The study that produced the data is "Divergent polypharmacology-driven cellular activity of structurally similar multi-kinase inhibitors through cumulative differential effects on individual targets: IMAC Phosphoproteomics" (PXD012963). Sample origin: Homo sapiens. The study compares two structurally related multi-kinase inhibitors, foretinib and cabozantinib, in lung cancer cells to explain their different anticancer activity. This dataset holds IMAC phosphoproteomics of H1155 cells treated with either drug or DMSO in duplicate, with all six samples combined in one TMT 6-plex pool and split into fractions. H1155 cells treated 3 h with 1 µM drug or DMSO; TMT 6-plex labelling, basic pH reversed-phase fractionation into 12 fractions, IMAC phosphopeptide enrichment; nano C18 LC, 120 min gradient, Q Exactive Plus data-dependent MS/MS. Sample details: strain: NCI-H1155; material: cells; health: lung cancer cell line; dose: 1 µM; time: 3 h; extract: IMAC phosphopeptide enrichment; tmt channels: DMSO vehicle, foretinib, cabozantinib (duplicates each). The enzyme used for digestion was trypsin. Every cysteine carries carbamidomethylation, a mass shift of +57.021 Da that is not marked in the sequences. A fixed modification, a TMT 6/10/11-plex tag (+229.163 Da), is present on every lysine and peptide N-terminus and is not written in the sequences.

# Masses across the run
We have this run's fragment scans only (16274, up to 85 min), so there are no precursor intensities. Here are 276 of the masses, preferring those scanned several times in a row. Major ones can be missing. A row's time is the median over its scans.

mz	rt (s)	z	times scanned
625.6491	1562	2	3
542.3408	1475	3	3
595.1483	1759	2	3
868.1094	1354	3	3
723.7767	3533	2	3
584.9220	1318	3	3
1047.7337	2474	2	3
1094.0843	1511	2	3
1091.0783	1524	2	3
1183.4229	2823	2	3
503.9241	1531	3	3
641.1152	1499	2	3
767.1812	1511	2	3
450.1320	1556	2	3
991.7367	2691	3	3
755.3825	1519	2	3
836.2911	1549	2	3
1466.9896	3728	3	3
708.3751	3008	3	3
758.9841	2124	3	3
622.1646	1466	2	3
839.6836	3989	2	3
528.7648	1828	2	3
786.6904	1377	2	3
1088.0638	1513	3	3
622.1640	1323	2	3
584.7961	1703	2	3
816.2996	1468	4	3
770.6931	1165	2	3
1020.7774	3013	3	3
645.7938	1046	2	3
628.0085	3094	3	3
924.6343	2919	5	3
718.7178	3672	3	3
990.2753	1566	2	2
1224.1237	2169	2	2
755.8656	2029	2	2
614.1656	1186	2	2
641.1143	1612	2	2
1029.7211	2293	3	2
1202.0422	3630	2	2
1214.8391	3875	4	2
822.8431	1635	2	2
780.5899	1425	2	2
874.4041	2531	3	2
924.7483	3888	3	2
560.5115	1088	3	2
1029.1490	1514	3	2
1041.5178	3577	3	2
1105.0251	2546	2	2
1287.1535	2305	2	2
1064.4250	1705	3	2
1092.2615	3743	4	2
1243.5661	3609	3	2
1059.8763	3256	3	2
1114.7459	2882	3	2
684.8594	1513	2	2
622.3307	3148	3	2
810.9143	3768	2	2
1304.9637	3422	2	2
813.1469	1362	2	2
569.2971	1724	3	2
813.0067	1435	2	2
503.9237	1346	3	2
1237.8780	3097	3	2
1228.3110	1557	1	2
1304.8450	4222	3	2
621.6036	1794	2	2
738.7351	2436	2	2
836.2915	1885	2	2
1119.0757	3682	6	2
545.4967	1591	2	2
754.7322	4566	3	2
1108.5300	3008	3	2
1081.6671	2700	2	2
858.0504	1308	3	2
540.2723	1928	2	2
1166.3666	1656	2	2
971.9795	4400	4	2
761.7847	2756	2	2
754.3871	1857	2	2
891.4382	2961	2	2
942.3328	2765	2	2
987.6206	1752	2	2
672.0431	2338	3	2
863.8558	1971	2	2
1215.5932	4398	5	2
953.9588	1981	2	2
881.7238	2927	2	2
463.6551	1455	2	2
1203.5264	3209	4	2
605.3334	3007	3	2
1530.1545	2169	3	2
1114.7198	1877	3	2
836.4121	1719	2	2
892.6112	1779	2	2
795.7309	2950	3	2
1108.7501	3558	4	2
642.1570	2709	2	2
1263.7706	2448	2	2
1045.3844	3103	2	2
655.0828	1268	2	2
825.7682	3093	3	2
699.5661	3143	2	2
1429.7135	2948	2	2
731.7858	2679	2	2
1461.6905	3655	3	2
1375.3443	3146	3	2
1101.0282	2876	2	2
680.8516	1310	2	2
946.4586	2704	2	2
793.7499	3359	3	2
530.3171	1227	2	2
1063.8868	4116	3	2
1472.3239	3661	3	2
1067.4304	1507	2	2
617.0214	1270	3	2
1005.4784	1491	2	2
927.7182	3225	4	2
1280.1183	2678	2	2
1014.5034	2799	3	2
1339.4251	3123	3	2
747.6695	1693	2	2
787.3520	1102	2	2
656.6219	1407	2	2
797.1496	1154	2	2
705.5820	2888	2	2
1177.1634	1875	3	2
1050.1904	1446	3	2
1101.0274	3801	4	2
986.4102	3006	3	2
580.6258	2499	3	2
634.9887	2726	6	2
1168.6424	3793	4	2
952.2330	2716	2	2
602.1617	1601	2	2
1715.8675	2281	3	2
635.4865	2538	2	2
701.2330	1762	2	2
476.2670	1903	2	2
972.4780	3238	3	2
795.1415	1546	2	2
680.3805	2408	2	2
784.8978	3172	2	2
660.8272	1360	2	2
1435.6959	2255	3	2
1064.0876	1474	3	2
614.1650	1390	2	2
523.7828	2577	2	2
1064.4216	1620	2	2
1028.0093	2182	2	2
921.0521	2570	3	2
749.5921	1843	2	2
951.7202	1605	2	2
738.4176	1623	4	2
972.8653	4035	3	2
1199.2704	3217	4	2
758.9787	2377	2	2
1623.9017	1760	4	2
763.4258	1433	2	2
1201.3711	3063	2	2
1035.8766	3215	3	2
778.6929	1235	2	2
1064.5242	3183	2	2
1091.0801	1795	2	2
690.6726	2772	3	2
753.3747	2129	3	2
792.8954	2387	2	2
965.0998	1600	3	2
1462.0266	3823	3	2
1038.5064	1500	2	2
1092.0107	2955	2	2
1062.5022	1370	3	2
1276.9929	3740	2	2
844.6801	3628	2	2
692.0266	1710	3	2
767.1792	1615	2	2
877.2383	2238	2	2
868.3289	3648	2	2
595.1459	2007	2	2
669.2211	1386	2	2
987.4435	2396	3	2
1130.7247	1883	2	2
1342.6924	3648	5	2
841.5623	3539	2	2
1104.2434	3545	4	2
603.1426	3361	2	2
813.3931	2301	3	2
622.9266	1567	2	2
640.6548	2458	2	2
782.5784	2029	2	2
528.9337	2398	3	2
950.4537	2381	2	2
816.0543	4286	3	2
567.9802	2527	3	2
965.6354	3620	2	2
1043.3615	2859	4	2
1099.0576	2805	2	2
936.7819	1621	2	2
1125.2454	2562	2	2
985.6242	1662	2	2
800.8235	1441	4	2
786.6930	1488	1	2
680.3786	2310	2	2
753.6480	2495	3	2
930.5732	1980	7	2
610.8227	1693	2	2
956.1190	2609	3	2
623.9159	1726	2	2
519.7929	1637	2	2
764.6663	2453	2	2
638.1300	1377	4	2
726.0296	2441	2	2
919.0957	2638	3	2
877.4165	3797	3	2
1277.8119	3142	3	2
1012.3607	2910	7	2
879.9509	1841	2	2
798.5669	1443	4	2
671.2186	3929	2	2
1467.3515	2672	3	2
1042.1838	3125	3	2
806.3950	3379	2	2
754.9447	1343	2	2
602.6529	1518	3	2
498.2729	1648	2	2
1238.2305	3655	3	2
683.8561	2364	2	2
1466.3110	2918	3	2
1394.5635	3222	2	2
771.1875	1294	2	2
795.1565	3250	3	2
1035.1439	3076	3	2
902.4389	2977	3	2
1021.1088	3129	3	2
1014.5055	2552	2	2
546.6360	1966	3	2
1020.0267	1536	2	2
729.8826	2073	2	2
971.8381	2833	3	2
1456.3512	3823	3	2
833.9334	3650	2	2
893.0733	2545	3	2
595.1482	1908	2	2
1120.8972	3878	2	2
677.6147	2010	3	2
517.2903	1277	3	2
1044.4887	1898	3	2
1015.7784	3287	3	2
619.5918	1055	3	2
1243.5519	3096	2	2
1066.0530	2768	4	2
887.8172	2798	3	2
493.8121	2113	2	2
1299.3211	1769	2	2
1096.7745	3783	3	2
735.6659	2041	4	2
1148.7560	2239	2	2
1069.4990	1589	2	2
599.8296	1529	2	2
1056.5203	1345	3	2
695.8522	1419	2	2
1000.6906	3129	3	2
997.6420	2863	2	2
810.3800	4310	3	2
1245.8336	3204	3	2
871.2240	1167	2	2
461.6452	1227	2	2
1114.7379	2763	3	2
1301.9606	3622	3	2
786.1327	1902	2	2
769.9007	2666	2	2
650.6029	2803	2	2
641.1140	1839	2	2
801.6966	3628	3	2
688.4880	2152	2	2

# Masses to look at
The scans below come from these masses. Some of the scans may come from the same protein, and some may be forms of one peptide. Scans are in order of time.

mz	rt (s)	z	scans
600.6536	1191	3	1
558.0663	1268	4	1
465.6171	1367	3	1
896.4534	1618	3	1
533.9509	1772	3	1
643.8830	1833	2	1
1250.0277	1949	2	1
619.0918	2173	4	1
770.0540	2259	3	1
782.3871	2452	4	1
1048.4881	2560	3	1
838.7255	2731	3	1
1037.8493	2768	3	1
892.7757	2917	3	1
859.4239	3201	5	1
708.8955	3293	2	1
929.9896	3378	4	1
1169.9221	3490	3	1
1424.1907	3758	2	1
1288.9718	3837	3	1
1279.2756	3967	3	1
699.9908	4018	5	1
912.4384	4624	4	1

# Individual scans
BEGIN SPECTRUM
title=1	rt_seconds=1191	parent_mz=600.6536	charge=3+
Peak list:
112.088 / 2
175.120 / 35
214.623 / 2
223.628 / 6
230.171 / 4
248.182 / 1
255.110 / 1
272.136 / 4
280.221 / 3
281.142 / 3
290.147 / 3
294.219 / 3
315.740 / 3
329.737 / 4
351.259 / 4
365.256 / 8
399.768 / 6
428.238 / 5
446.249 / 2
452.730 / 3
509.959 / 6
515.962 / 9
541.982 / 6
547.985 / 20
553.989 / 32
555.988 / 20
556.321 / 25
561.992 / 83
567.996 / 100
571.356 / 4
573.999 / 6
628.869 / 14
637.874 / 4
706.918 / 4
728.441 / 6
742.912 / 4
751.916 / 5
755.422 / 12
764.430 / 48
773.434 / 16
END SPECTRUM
Peaks accounted for: 175.120: y1 | 290.147: y2 | 446.249: y3 | 223.628: y3++ | 281.142: y4++ | 452.730: y7++ | 294.219: b1++ | 329.737: b2++ | 365.256: b3++ | 272.136: y2-H2O | 428.238: y3-H2O | 214.623: y3-H2O++ | 399.768: b4-H3PO4++ | 571.356: b7-H3PO4++ | 628.869: b8-H3PO4++ | 706.918: b9-H3PO4++ | 764.430: b10-H3PO4++ | 567.996: parent-H3PO4+++ | 112.088: imm(R-NH3) | 230.171: intact tag
Rank 1: KAAS[+79.9663]LTEDRDR
Confidence in the match: 0.98

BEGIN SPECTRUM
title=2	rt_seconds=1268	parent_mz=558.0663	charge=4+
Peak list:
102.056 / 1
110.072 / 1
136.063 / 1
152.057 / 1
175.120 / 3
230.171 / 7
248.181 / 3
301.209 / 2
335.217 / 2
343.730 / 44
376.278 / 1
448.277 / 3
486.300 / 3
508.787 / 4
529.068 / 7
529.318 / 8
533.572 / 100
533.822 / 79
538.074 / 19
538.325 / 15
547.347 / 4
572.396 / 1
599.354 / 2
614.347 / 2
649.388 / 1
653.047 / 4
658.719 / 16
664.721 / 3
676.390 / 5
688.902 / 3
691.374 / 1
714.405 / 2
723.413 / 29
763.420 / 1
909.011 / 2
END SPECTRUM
Peaks accounted for: 175.120: y1 | 343.730: y4++ | 301.209: b1 | 448.277: b2 | 547.347: b3 | 676.390: b4 | 763.420: b5 | 688.902: b8++ | 335.217: y4-NH3++ | 723.413: b9-H3PO4++ | 533.572: parent-H3PO4++++ | 102.056: imm(E) | 230.171: intact tag | 533.822: parent-H3PO4++++ M+1
Rank 1: AFVESQQKS[+79.9663]PGKR
Confidence in the match: 0.99

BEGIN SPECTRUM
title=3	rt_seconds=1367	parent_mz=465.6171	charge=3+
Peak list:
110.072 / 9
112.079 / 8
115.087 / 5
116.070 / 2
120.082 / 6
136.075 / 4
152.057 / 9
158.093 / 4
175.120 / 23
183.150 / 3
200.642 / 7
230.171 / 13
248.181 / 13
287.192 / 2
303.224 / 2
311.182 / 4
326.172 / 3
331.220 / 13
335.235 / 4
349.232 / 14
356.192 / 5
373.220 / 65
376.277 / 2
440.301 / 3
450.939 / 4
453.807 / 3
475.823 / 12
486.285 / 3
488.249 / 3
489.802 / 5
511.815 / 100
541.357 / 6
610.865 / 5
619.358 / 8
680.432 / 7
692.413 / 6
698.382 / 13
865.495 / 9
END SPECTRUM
Peaks accounted for: 175.120: y1 | 373.220: y3 | 488.249: y4 | 698.382: y6 | 331.220: b1 | 541.357: b3 | 349.232: b4++ | 511.815: b7++ | 610.865: b9++ | 158.093: y1-NH3 | 356.192: y3-NH3 | 680.432: b4-NH3 | 303.224: a1 | 326.172: int PLD | 692.413: int PLRPLD | 230.171: intact tag
Rank 1: TPLRPLDPTR
Confidence in the match: 0.99

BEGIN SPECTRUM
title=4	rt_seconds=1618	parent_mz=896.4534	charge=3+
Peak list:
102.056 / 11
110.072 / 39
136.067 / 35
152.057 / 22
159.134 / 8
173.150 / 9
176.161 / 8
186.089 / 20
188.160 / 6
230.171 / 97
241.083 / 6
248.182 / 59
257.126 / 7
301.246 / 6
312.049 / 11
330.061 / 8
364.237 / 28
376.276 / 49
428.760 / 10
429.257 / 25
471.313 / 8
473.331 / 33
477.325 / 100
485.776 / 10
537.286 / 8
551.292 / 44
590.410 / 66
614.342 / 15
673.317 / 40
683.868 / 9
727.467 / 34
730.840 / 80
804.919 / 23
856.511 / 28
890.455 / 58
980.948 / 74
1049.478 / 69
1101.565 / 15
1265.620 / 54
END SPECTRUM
Peaks accounted for: 376.276: y1 | 477.325: y2 | 590.410: y3 | 727.467: y4 | 364.237: y4++ | 856.511: y5 | 428.760: y5++ | 614.342: y8++ | 429.257: b6++ | 551.292: b8++ | 730.840: b11++ | 980.948: b15++ | 1049.478: b16++ | 301.246: a1 | 890.455: parent-H2O+++ | 102.056: imm(E) | 110.072: imm(H) | 230.171: intact tag
Rank 1: VASRVDEDEDDLEEEHITK
Confidence in the match: 0.99

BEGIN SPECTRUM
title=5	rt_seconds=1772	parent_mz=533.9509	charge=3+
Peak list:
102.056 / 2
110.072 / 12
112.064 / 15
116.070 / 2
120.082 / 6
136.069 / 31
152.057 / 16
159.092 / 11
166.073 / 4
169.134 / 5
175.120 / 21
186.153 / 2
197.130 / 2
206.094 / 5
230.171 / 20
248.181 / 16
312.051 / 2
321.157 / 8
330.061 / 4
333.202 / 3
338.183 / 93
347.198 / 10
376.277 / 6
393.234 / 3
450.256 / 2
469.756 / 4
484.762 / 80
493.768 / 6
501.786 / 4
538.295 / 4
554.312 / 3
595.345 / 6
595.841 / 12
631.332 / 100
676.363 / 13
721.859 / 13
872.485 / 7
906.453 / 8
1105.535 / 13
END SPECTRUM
Peaks accounted for: 175.120: y1 | 338.183: y2 | 906.453: y7 | 393.234: b1 | 450.256: b2 | 347.198: b4++ | 538.295: b7++ | 631.332: b9++ | 321.157: y2-NH3 | 676.363: b4-NH3 | 872.485: b6-NH3 | 169.134: int PV-CO | 197.130: int PV | 159.092: imm(W) | 230.171: intact tag
Rank 1: YGSRPVWADYR isolated at M+1
Confidence in the match: 0.85
Lower-ranked matches: anything else - 0.15

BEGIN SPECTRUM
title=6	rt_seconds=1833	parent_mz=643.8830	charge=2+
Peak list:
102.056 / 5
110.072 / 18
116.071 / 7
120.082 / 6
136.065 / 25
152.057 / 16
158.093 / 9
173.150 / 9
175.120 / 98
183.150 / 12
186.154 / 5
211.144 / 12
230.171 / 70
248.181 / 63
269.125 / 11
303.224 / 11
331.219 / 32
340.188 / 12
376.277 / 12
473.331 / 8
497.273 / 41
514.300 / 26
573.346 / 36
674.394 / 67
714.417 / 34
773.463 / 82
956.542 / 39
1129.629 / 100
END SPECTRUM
Peaks accounted for: 175.120: y1 | 514.300: y4 | 714.417: y6 | 956.542: y8 | 331.219: b1 | 573.346: b3 | 674.394: b4 | 773.463: b5 | 158.093: y1-NH3 | 497.273: y4-NH3 | 303.224: a1 | 183.150: int PL-CO | 211.144: int PL | 340.188: int PLE | 102.056: imm(E) | 230.171: intact tag
Rank 1: TLETVPLER
Confidence in the match: 0.98

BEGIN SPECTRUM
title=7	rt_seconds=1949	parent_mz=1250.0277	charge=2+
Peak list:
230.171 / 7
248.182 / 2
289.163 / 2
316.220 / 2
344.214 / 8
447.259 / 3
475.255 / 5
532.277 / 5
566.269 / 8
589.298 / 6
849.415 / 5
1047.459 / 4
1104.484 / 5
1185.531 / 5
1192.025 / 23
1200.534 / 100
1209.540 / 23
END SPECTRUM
Peaks accounted for: 289.163: y3 | 566.269: y6 | 344.214: b1 | 475.255: b2 | 532.277: b3 | 589.298: b4 | 849.415: b6 | 1047.459: y13-H3PO4 | 1104.484: y14-H3PO4 | 316.220: a1 | 447.259: a2 | 230.171: intact tag
Rank 1: NMGGPYGGGNYGPGGSGGS[+79.9663]GGYGGR
Confidence in the match: 0.50
Lower-ranked matches: NMGGPYGGGNYGPGGS[+79.9663]GGSGGYGGR - 0.35

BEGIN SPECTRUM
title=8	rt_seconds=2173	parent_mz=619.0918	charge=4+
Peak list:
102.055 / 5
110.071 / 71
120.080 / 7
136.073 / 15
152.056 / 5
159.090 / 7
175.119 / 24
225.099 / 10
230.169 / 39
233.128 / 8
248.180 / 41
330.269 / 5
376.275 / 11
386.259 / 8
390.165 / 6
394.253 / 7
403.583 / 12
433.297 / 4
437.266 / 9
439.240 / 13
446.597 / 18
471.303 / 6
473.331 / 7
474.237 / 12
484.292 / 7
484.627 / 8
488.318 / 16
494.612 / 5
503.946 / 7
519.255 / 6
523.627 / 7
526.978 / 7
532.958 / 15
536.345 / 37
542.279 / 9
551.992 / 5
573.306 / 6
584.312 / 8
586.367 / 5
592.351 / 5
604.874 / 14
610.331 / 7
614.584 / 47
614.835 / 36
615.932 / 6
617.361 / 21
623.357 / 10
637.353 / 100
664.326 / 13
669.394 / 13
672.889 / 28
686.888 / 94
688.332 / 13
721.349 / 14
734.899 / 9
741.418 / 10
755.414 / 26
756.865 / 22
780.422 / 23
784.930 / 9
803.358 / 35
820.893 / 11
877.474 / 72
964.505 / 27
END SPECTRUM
Peaks accounted for: 175.119: y1 | 488.318: y4 | 617.361: y5 | 780.422: y6 | 877.474: y7 | 439.240: y7++ | 964.505: y8 | 474.237: b2 | 573.306: b3 | 688.332: b4 | 803.358: b5 | 637.353: b7++ | 686.888: b8++ | 755.414: b9++ | 503.946: b9+++ | 532.958: b10+++ | 542.279: y9-H2O++ | 614.584: parent-H2O++++ | 614.835: parent-NH3++++ | 225.099: int HS | 390.165: int PYE | 102.055: imm(E) | 110.071: imm(H) | 136.073: imm(Y) | 230.169: intact tag
Rank 1: EDVDDIKVHSPYEISIR
Confidence in the match: 0.99

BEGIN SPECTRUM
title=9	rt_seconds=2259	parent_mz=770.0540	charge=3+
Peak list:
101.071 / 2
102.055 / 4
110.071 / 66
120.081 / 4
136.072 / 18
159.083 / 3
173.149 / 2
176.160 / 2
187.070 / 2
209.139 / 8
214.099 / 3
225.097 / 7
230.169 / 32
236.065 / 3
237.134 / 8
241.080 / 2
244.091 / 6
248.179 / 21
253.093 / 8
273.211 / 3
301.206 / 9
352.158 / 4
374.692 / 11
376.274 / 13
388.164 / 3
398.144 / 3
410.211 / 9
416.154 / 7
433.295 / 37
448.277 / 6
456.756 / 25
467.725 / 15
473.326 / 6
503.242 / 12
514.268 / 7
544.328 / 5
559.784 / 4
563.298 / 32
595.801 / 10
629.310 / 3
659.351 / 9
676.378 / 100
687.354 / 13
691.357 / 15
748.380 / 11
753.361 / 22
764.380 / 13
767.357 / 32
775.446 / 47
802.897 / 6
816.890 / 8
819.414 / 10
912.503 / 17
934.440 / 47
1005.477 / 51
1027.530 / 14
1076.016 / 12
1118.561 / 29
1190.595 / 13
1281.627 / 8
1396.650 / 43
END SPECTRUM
Peaks accounted for: no assignments
Rank 1: unknown

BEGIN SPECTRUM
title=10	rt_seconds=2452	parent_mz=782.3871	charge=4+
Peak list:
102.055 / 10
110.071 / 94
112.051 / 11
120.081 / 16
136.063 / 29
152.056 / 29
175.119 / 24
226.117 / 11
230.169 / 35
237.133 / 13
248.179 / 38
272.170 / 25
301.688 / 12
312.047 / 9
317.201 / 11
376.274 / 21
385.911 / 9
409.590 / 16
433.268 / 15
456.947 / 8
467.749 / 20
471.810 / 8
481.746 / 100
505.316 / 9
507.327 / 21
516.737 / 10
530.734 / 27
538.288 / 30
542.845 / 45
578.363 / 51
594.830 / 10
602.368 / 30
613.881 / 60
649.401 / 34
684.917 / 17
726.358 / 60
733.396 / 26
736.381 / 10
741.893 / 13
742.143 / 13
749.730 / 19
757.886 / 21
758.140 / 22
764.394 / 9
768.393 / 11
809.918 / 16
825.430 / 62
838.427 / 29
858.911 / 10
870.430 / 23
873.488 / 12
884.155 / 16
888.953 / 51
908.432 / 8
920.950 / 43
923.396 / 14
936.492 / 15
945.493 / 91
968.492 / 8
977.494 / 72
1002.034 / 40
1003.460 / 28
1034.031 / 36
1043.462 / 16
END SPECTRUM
Peaks accounted for: 175.119: y1 | 768.393: y10++ | 870.430: y12++ | 920.950: y13++ | 977.494: y14++ | 1034.031: y15++ | 317.201: b1 | 923.396: b7 | 530.734: b8++ | 1043.462: y8-CH4SO | 736.381: y10-CH4SO++ | 838.427: y12-CH4SO++ | 888.953: y13-CH4SO++ | 945.493: y14-CH4SO++ | 968.492: y14-H2O++ | 726.358: b6-H3PO4 | 825.430: b7-H3PO4 | 481.746: b8-H3PO4++ | 538.288: b9-H3PO4++ | 594.830: b10-H3PO4++ | 1002.034: b15-NH3++ | 757.886: parent-H3PO4++++ | 237.133: int VH | 110.071: imm(H) | 120.081: imm(F) | 230.169: intact tag | 758.140: parent-H3PO4++++ M+1
Rank 1: SPS[+79.9663]AGDVHILTGFAKPM[+15.9949]DIYCHR
Confidence in the match: 0.60
Lower-ranked matches: S[+79.9663]PSAGDVHILTGFAKPM[+15.9949]DIYCHR - 0.30

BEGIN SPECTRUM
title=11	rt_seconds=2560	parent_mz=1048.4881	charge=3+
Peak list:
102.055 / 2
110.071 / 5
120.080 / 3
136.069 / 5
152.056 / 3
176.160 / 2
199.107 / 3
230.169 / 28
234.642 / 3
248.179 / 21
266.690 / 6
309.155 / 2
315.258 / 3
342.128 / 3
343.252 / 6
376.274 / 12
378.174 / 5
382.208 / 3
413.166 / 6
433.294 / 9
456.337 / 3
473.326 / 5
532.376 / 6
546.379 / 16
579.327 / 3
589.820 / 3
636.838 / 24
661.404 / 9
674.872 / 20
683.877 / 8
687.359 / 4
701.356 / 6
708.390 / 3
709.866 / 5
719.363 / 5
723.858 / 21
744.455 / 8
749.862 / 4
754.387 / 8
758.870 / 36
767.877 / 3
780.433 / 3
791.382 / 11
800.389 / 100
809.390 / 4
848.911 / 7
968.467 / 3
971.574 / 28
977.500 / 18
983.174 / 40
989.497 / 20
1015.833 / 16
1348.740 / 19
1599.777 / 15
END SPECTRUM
Peaks accounted for: 376.274: y1 | 433.294: y2 | 546.379: y3 | 661.404: y4 | 971.574: y7 | 723.858: y11++ | 343.252: b1 | 456.337: b2 | 579.327: b8++ | 636.838: b9++ | 701.356: b10++ | 758.870: b11++ | 1348.740: y11-H3PO4 | 674.872: y11-H3PO4++ | 749.862: b11-H2O++ | 1599.777: b12-H3PO4 | 800.389: b12-H3PO4++ | 848.911: b13-H3PO4++ | 315.258: a1 | 1015.833: parent-H3PO4+++ | 309.155: int PPN | 102.055: imm(E) | 230.169: intact tag
Rank 1: LLNSTNREDEDT[+79.9663]PPNS[+79.9663]PNVDLGK
Confidence in the match: 0.99

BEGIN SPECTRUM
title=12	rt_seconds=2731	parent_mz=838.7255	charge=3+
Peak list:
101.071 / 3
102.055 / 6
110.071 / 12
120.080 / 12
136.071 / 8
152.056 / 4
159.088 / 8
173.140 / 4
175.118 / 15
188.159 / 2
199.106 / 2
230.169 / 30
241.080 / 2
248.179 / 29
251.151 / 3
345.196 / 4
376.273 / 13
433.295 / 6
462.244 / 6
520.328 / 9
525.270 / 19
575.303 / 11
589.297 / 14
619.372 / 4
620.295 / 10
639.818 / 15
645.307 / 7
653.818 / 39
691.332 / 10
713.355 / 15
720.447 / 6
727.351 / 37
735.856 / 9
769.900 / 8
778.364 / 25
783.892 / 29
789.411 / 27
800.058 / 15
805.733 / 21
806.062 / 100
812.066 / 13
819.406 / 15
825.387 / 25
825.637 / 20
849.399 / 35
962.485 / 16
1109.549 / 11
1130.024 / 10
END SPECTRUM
Peaks accounted for: 175.118: y1 | 620.295: y6 | 691.332: y7 | 778.364: y8 | 849.399: y9 | 962.485: y10 | 1109.549: y11 | 345.196: b1 | 251.151: b2++ | 462.244: b5++ | 525.270: b7-H3PO4++ | 589.297: b8-H3PO4++ | 653.818: b9-H3PO4++ | 727.351: b10-H3PO4++ | 783.892: b11-H3PO4++ | 819.406: b12-H3PO4++ | 805.733: parent-H3PO4+++ | 101.071: imm(Q) | 102.055: imm(E) | 120.080: imm(F) | 230.169: intact tag | 806.062: parent-H3PO4+++ M+1
Rank 1: DRFFQGS[+79.9663]QEFLASASASAER isolated at M+1
Confidence in the match: 0.99

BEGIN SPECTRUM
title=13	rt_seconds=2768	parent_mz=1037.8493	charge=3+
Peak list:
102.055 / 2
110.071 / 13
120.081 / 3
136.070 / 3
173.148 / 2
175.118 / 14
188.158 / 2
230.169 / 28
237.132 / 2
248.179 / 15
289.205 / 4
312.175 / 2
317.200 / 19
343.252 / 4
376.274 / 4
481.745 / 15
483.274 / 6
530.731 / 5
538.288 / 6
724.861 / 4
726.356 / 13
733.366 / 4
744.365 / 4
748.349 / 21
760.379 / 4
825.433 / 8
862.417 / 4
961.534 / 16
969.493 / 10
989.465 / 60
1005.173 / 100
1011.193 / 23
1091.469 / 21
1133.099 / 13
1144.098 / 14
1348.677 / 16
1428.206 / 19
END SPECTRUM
Peaks accounted for: 175.118: y1 | 312.175: y2 | 748.349: y5 | 1091.469: y8 | 724.861: y9++ | 760.379: y10++ | 862.417: y12++ | 969.493: y14++ | 1144.098: y17++ | 317.200: b1 | 530.731: b8++ | 1348.677: y22-H3PO4++ | 483.274: b3-H3PO4 | 726.356: b6-H3PO4 | 825.433: b7-H3PO4 | 481.745: b8-H3PO4++ | 538.288: b9-H3PO4++ | 961.534: b15-H3PO4++ | 1133.099: b18-H3PO4++ | 289.205: a1 | 237.132: int VH | 110.071: imm(H) | 120.081: imm(F) | 230.169: intact tag
Rank 1: SPS[+79.9663]AGDVHILTGFAKPMDIYCHR isolated at M+1
Confidence in the match: 0.95

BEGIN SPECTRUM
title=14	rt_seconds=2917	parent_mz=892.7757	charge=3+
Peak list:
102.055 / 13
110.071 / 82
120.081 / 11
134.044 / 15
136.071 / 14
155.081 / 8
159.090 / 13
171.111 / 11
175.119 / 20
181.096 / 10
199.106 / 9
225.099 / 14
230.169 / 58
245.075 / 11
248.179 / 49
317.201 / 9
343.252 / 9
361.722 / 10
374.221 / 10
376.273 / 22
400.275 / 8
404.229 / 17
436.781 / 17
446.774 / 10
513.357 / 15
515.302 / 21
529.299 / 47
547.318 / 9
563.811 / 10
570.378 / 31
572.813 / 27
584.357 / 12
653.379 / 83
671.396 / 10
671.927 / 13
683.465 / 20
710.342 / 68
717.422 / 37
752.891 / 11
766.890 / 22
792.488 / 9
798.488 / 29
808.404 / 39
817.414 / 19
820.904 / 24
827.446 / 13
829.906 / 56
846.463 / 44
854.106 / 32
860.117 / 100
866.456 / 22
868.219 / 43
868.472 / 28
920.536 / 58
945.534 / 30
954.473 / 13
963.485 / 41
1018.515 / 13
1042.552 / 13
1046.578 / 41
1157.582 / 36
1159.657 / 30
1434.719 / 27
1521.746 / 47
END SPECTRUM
Peaks accounted for: 175.119: y1 | 547.318: y5 | 717.422: y7 | 846.463: y8 | 945.534: y9 | 1046.578: y10 | 1159.657: y11 | 1434.719: y13 | 1521.746: y14 | 829.906: y15++ | 963.485: y18++ | 317.201: b1 | 374.221: b2 | 584.357: b4 | 1018.515: b8 | 820.904: y15-H2O++ | 954.473: y18-H2O++ | 653.379: b5-H3PO4 | 920.536: b8-H3PO4 | 572.813: b10-H3PO4++ | 710.342: b12-H3PO4++ | 766.890: b13-H3PO4++ | 817.414: b14-H3PO4++ | 860.117: parent-H3PO4+++ | 155.081: int GP | 171.111: int GI | 225.099: int HS | 102.055: imm(E) | 110.071: imm(H) | 230.169: intact tag
Rank 1: SGPIS[+79.9663]PGIHSCDLTVEGLATVTR
Confidence in the match: 0.99

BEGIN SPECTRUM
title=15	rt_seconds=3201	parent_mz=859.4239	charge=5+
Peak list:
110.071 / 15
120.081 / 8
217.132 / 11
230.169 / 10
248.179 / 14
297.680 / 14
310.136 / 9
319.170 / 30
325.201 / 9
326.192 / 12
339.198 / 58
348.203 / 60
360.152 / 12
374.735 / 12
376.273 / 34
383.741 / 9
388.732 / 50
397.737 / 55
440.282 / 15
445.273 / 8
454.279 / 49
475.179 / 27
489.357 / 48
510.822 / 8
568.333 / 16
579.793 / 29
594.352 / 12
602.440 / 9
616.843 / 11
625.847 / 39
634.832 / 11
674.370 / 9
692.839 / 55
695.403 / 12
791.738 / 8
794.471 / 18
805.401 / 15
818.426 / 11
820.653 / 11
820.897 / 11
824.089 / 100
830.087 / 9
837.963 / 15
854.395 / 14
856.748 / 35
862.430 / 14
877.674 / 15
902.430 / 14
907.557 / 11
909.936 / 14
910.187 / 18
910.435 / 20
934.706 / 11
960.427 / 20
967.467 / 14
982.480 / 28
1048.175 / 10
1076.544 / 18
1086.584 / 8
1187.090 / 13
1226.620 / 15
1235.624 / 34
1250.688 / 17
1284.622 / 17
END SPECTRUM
Peaks accounted for: 319.170: y3 | 579.793: y10++ | 692.839: y12++ | 854.395: y14++ | 960.427: y16++ | 1284.622: y22++ | 856.748: y22+++ | 594.352: b3 | 297.680: b3++ | 695.403: b4 | 348.203: b4++ | 794.471: b5 | 397.737: b5++ | 907.557: b6 | 454.279: b6++ | 510.822: b7++ | 568.333: b8++ | 1250.688: b9 | 625.847: b9++ | 674.370: b10++ | 805.401: y14-H3PO4++ | 1235.624: y22-H3PO4++ | 339.198: b4-H2O++ | 388.732: b5-H2O++ | 445.273: b6-H2O++ | 616.843: b9-H2O++ | 310.136: int DPP | 360.152: int DPF | 475.179: int DDPF | 110.071: imm(H) | 120.081: imm(F) | 230.169: intact tag
Rank 1: INHTVILDDPFDDPPDLLIPDRS[+79.9663]PEPTREQLDSGR isolated at M+1
Confidence in the match: 0.90

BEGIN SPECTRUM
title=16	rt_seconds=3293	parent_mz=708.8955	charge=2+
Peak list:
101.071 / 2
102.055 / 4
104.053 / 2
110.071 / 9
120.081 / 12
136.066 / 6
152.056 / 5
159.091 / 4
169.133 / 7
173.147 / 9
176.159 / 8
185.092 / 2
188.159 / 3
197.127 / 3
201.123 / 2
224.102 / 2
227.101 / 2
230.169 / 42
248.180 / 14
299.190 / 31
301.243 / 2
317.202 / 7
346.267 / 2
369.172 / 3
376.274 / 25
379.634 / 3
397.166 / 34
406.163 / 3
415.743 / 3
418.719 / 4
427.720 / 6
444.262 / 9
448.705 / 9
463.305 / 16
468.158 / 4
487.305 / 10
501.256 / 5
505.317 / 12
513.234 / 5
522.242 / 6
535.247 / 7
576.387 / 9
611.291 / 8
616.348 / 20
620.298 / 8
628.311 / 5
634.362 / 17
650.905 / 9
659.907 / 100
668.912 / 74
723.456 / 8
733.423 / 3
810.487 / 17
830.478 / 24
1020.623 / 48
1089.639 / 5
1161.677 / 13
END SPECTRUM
Peaks accounted for: 376.274: y1 | 463.305: y2 | 576.387: y3 | 723.456: y4 | 810.487: y5 | 1020.623: y7 | 397.166: b1 | 369.172: a1 | 659.907: parent-H3PO4++ | 120.081: imm(F) | 230.169: intact tag
Rank 1: S[+79.9663]PISFLSK
Confidence in the match: 0.99

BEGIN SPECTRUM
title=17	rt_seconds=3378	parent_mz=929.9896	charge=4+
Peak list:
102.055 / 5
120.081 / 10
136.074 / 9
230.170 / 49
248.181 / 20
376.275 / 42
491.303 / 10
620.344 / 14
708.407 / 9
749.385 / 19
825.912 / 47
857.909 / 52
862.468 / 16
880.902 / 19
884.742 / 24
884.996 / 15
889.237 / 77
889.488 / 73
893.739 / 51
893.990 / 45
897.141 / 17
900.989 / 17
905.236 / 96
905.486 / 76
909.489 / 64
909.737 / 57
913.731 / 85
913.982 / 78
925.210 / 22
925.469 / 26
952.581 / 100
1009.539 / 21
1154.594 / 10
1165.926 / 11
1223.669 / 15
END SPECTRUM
Peaks accounted for: 376.275: y1 | 491.303: y2 | 620.344: y3 | 749.385: y4 | 862.468: y5 | 1009.539: y6 | 1223.669: y8 | 952.581: y12++ | 857.909: b11-H3PO4++ | 102.055: imm(E) | 120.081: imm(F) | 230.170: intact tag
Rank 1: GFTECEM[+15.9949]TKSS[+79.9663]PLKITLFLEEDK isolated at M+1
Confidence in the match: 0.40
Lower-ranked matches: GFT[+79.9663]ECEM[+15.9949]TKSSPLKITLFLEEDK isolated at M+1 - 0.35; GFTECEM[+15.9949]TKS[+79.9663]SPLKITLFLEEDK isolated at M+1 - 0.05; anything else - 0.20

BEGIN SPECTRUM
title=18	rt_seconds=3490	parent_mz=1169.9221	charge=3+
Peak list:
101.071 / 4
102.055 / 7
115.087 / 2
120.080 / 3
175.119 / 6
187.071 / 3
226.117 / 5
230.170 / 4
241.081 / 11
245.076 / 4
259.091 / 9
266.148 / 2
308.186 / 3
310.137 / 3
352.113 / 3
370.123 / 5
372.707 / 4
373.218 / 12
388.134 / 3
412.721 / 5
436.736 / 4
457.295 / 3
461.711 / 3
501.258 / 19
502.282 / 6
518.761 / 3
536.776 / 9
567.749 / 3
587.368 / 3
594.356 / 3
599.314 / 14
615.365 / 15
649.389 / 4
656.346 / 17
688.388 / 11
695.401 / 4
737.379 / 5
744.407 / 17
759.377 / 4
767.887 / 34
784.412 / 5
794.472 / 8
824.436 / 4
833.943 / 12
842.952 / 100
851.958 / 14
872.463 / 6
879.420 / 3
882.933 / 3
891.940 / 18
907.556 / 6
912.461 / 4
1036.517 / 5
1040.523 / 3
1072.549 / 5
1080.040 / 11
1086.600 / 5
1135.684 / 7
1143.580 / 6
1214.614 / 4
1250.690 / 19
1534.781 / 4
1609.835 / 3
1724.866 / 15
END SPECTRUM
Peaks accounted for: 175.119: y1 | 373.218: y3 | 599.314: y5 | 461.711: y7++ | 567.749: y9++ | 737.379: y12++ | 891.940: y15++ | 457.295: b2 | 594.356: b3 | 695.401: b4 | 794.472: b5 | 907.556: b6 | 1250.690: b9 | 1609.835: b12 | 1724.866: b13 | 824.436: y7-H3PO4 | 412.721: y7-H3PO4++ | 1036.517: y9-H3PO4 | 518.761: y9-H3PO4++ | 688.388: y12-H3PO4++ | 842.952: y15-H3PO4++ | 882.933: y15-H2O++ | 1080.040: y19-H3PO4++ | 310.137: int DPP | 649.389: int PPDLLI | 102.055: imm(E) | 120.080: imm(F) | 230.170: intact tag
Rank 1: INHTVILDDPFDDPPDLLIPDRS[+79.9663]PEPTR isolated at M+1
Confidence in the match: 0.99

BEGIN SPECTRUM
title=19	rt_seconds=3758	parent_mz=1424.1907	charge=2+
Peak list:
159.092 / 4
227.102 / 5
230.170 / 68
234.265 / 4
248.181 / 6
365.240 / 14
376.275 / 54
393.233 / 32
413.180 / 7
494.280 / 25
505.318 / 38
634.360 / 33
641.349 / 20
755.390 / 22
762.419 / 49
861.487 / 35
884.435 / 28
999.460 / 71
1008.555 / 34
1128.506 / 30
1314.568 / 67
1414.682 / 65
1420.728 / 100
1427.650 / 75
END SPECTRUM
Peaks accounted for: 376.275: y1 | 505.318: y2 | 634.360: y3 | 762.419: y4 | 861.487: y5 | 1008.555: y6 | 1420.728: y9 | 393.233: b1 | 494.280: b2 | 641.349: b3 | 755.390: b4 | 884.435: b5 | 999.460: b6 | 1128.506: b7 | 1314.568: b9 | 1427.650: b10 | 365.240: a1 | 227.102: int PE | 413.180: int PEW | 159.092: imm(W) | 230.170: intact tag
Rank 1: YTFNEDEGELPEWFVQEEK
Confidence in the match: 0.99

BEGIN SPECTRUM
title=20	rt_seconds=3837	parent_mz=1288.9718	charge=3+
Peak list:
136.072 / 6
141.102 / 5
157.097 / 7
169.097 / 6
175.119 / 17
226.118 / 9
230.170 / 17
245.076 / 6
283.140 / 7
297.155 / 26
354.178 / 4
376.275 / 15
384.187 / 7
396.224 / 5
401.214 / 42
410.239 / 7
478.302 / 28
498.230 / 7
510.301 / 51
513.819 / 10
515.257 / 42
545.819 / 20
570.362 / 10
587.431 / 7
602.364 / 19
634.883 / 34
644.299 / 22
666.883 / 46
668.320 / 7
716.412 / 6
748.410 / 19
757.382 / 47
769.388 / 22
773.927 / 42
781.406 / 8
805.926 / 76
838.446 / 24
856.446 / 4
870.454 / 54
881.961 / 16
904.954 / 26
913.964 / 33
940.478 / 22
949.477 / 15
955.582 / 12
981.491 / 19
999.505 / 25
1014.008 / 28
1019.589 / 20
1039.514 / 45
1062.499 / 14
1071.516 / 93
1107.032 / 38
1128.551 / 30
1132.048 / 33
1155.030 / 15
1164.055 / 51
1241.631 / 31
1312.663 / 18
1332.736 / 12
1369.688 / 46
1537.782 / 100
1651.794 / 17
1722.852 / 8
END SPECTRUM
Peaks accounted for: 175.119: y1 | 401.214: y3 | 515.257: y4 | 644.299: y5 | 757.382: y6 | 870.454: y7 | 999.505: y8 | 1128.551: y9 | 1241.631: y10 | 1312.663: y11 | 1369.688: y12 | 1537.782: y14 | 769.388: y14++ | 1722.852: y16 | 587.431: b1 | 1019.589: b5 | 510.301: b5++ | 545.819: b6++ | 602.364: b7++ | 1332.736: b8 | 666.883: b8++ | 748.410: b9++ | 805.926: b10++ | 913.964: b12++ | 949.477: b13++ | 1014.008: b14++ | 1071.516: b15++ | 1107.032: b16++ | 1164.055: b17++ | 384.187: y3-NH3 | 498.230: y4-NH3 | 981.491: y8-H2O | 904.954: b12-H2O++ | 940.478: b13-H2O++ | 1062.499: b15-H2O++ | 141.102: int PA-CO | 169.097: int PA | 226.118: int PAG | 245.076: int DE | 283.140: int ANP | 297.155: int PAGA | 354.178: int ANPA | 410.239: int PAGAL | 230.170: intact tag
Rank 1: KM[+15.9949]AVDALEYDESAEDANPAGALEEILENPER isolated at M+1
Confidence in the match: 0.99

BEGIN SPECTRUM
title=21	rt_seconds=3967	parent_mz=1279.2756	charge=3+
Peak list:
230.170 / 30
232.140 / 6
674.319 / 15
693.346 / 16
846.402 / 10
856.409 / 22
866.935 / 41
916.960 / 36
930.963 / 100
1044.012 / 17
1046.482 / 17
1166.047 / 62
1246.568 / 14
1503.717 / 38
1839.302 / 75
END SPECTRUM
Peaks accounted for: 232.140: y2 | 693.346: y5 | 856.409: y6 | 1503.717: y11 | 674.319: b4 | 846.402: b6 | 1046.482: b8 | 1246.568: b10 | 866.935: b12++ | 930.963: b13++ | 1044.012: b15++ | 1166.047: b17++ | 230.170: intact tag
Rank 1: EGEEATAEAEEKQPEEDFQCIVYFWQGR isolated at M+2
Confidence in the match: 0.90

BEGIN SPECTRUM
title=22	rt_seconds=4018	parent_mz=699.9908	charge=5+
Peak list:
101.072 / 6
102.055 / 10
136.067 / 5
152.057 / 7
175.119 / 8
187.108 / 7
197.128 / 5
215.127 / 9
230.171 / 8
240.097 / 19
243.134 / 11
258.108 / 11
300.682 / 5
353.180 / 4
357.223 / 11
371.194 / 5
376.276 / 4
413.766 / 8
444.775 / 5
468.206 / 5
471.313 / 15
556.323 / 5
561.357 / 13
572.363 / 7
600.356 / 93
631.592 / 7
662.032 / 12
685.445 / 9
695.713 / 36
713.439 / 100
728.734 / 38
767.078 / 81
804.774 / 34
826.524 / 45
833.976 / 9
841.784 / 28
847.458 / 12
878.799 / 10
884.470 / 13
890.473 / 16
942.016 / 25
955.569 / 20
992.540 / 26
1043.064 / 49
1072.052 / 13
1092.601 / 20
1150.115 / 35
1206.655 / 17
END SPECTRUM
Peaks accounted for: 175.119: y1 | 444.775: y5++ | 833.976: y9++ | 556.323: y9+++ | 942.016: y11++ | 992.540: y12++ | 662.032: y12+++ | 1043.064: y13++ | 695.713: y13+++ | 1092.601: y14++ | 728.734: y14+++ | 1150.115: y15++ | 767.078: y15+++ | 1206.655: y16++ | 804.774: y16+++ | 847.458: y17+++ | 890.473: y18+++ | 471.313: b2 | 600.356: b3 | 713.439: b4 | 826.524: b5 | 955.569: b6 | 572.363: a3 | 685.445: a4 | 240.097: int QE-H2O | 243.134: int EI | 258.108: int QE | 353.180: int QEI-H2O | 371.194: int QEI | 101.072: imm(Q) | 102.055: imm(E) | 230.171: intact tag
Rank 1: IQEIIEQLDVTTSEYEKEKLNER isolated at M+1
Confidence in the match: 0.98

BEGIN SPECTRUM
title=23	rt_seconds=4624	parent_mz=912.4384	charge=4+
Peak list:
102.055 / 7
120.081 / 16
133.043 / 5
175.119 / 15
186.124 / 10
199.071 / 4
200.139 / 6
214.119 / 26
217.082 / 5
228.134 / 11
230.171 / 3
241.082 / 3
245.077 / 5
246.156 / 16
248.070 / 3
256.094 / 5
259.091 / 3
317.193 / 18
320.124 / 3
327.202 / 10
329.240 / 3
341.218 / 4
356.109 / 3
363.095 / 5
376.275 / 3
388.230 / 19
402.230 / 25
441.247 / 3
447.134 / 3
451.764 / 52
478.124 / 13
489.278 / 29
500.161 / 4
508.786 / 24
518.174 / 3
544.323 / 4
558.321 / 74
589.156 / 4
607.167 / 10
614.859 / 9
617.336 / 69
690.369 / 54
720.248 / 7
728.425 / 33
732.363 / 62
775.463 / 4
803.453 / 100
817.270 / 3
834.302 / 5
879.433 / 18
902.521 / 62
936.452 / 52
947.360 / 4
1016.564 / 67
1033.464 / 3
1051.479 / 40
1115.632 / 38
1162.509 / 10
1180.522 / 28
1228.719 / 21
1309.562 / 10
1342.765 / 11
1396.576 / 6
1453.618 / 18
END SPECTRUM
Peaks accounted for: 175.119: y1 | 246.156: y2 | 317.193: y3 | 388.230: y4 | 489.278: y5 | 617.336: y7 | 732.363: y8 | 879.433: y9 | 936.452: y10 | 1051.479: y11 | 1180.522: y12 | 1309.562: y13 | 1453.618: y15 | 329.240: b1 | 1033.464: y11-H2O | 1162.509: y12-H2O | 214.119: int AAA | 320.124: int DGF | 327.202: int LVN | 341.218: int LNI | 363.095: int CSD | 441.247: int NVLN | 447.134: int SDDE | 478.124: int CSDD | 102.055: imm(E) | 120.081: imm(F) | 133.043: imm(C(cam)) | 230.171: intact tag
Rank 1: VTEM[+15.9949]LVNVLNICSDDELGSEEDGFDGATAAAR isolated at M+3
Confidence in the match: 0.70
Lower-ranked matches: VTEM[+15.9949]LVNVLN[+0.9840]ICSDDELGSEEDGFDGATAAAR isolated at M+2 - 0.10; VTEM[+15.9949]LVN[+0.9840]VLNICSDDELGSEEDGFDGATAAAR isolated at M+2 - 0.10

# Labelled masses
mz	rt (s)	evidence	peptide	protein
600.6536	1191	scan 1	KAAS[+79.9663]LTEDRDR	EIF4G1
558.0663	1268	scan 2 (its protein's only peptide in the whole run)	AFVESQQKS[+79.9663]PGKR	MACF1 (rests on one peptide)
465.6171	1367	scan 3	TPLRPLDPTR	EIF4G1
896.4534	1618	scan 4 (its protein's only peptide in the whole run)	VASRVDEDEDDLEEEHITK	DDX11 (rests on one peptide)
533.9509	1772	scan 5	YGSRPVWADYR isolated at M+1	-
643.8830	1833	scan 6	TLETVPLER	HNRNPA2B1
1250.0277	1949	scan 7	NMGGPYGGGNYGPGGSGGS[+79.9663]GGYGGR (site uncertain)	HNRNPA2B1
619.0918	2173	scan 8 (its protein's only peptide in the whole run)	EDVDDIKVHSPYEISIR	SNAP47 (rests on one peptide)
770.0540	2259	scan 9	not assigned	-
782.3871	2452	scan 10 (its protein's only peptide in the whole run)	SPS[+79.9663]AGDVHILTGFAKPM[+15.9949]DIYCHR (site uncertain)	INPP5F (rests on one peptide)
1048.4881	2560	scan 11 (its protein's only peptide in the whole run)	LLNSTNREDEDT[+79.9663]PPNS[+79.9663]PNVDLGK	FGD1 (rests on one peptide)
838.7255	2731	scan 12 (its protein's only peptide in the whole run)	DRFFQGS[+79.9663]QEFLASASASAER isolated at M+1	ZC3HAV1 (rests on one peptide)
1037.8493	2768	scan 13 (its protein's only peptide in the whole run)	SPS[+79.9663]AGDVHILTGFAKPMDIYCHR isolated at M+1	INPP5F (rests on one peptide)
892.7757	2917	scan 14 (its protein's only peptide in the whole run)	SGPIS[+79.9663]PGIHSCDLTVEGLATVTR	ADAT1 (rests on one peptide)
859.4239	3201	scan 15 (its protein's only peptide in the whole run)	INHTVILDDPFDDPPDLLIPDRS[+79.9663]PEPTREQLDSGR isolated at M+1	PPIL4 (rests on one peptide)
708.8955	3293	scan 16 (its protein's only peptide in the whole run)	S[+79.9663]PISFLSK	MICAL3 (rests on one peptide)
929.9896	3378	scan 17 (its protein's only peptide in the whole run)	GFTECEM[+15.9949]TKSS[+79.9663]PLKITLFLEEDK isolated at M+1 (site uncertain)	ANLN (rests on one peptide)
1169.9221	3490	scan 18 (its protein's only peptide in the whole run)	INHTVILDDPFDDPPDLLIPDRS[+79.9663]PEPTR isolated at M+1	PPIL4 (rests on one peptide)
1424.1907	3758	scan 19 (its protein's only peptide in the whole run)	YTFNEDEGELPEWFVQEEK	FTSJ3 (rests on one peptide)
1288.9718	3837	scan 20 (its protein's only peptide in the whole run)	KM[+15.9949]AVDALEYDESAEDANPAGALEEILENPER isolated at M+1	SUPT6H (rests on one peptide)
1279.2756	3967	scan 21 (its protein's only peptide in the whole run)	EGEEATAEAEEKQPEEDFQCIVYFWQGR isolated at M+2	FLII (rests on one peptide)
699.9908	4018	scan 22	IQEIIEQLDVTTSEYEKEKLNER isolated at M+1	HSPD1
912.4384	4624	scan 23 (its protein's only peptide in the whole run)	VTEM[+15.9949]LVNVLNICSDDELGSEEDGFDGATAAAR isolated at M+3 (uncertain)	PPP3CA (rests on one peptide)

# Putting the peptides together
- Scans 1 and 3: 2 peptides of Eukaryotic translation initiation factor 4 gamma 1 (EIF4G1, Q04637). These scans cover residues 647-656 and 1206-1216 of its 1599 residues.
- Scans 6 and 7: 2 peptides of Heterogeneous nuclear ribonucleoproteins A2/B1 (HNRNPA2B1, P22626). These scans cover residues 4-12 and 326-350 of its 353 residues.
- Scans 15 and 18: 2 peptides of Peptidyl-prolyl cis-trans isomerase-like 4 (PPIL4, Q8WUA2). These scans cover residues 156-190 of its 492 residues.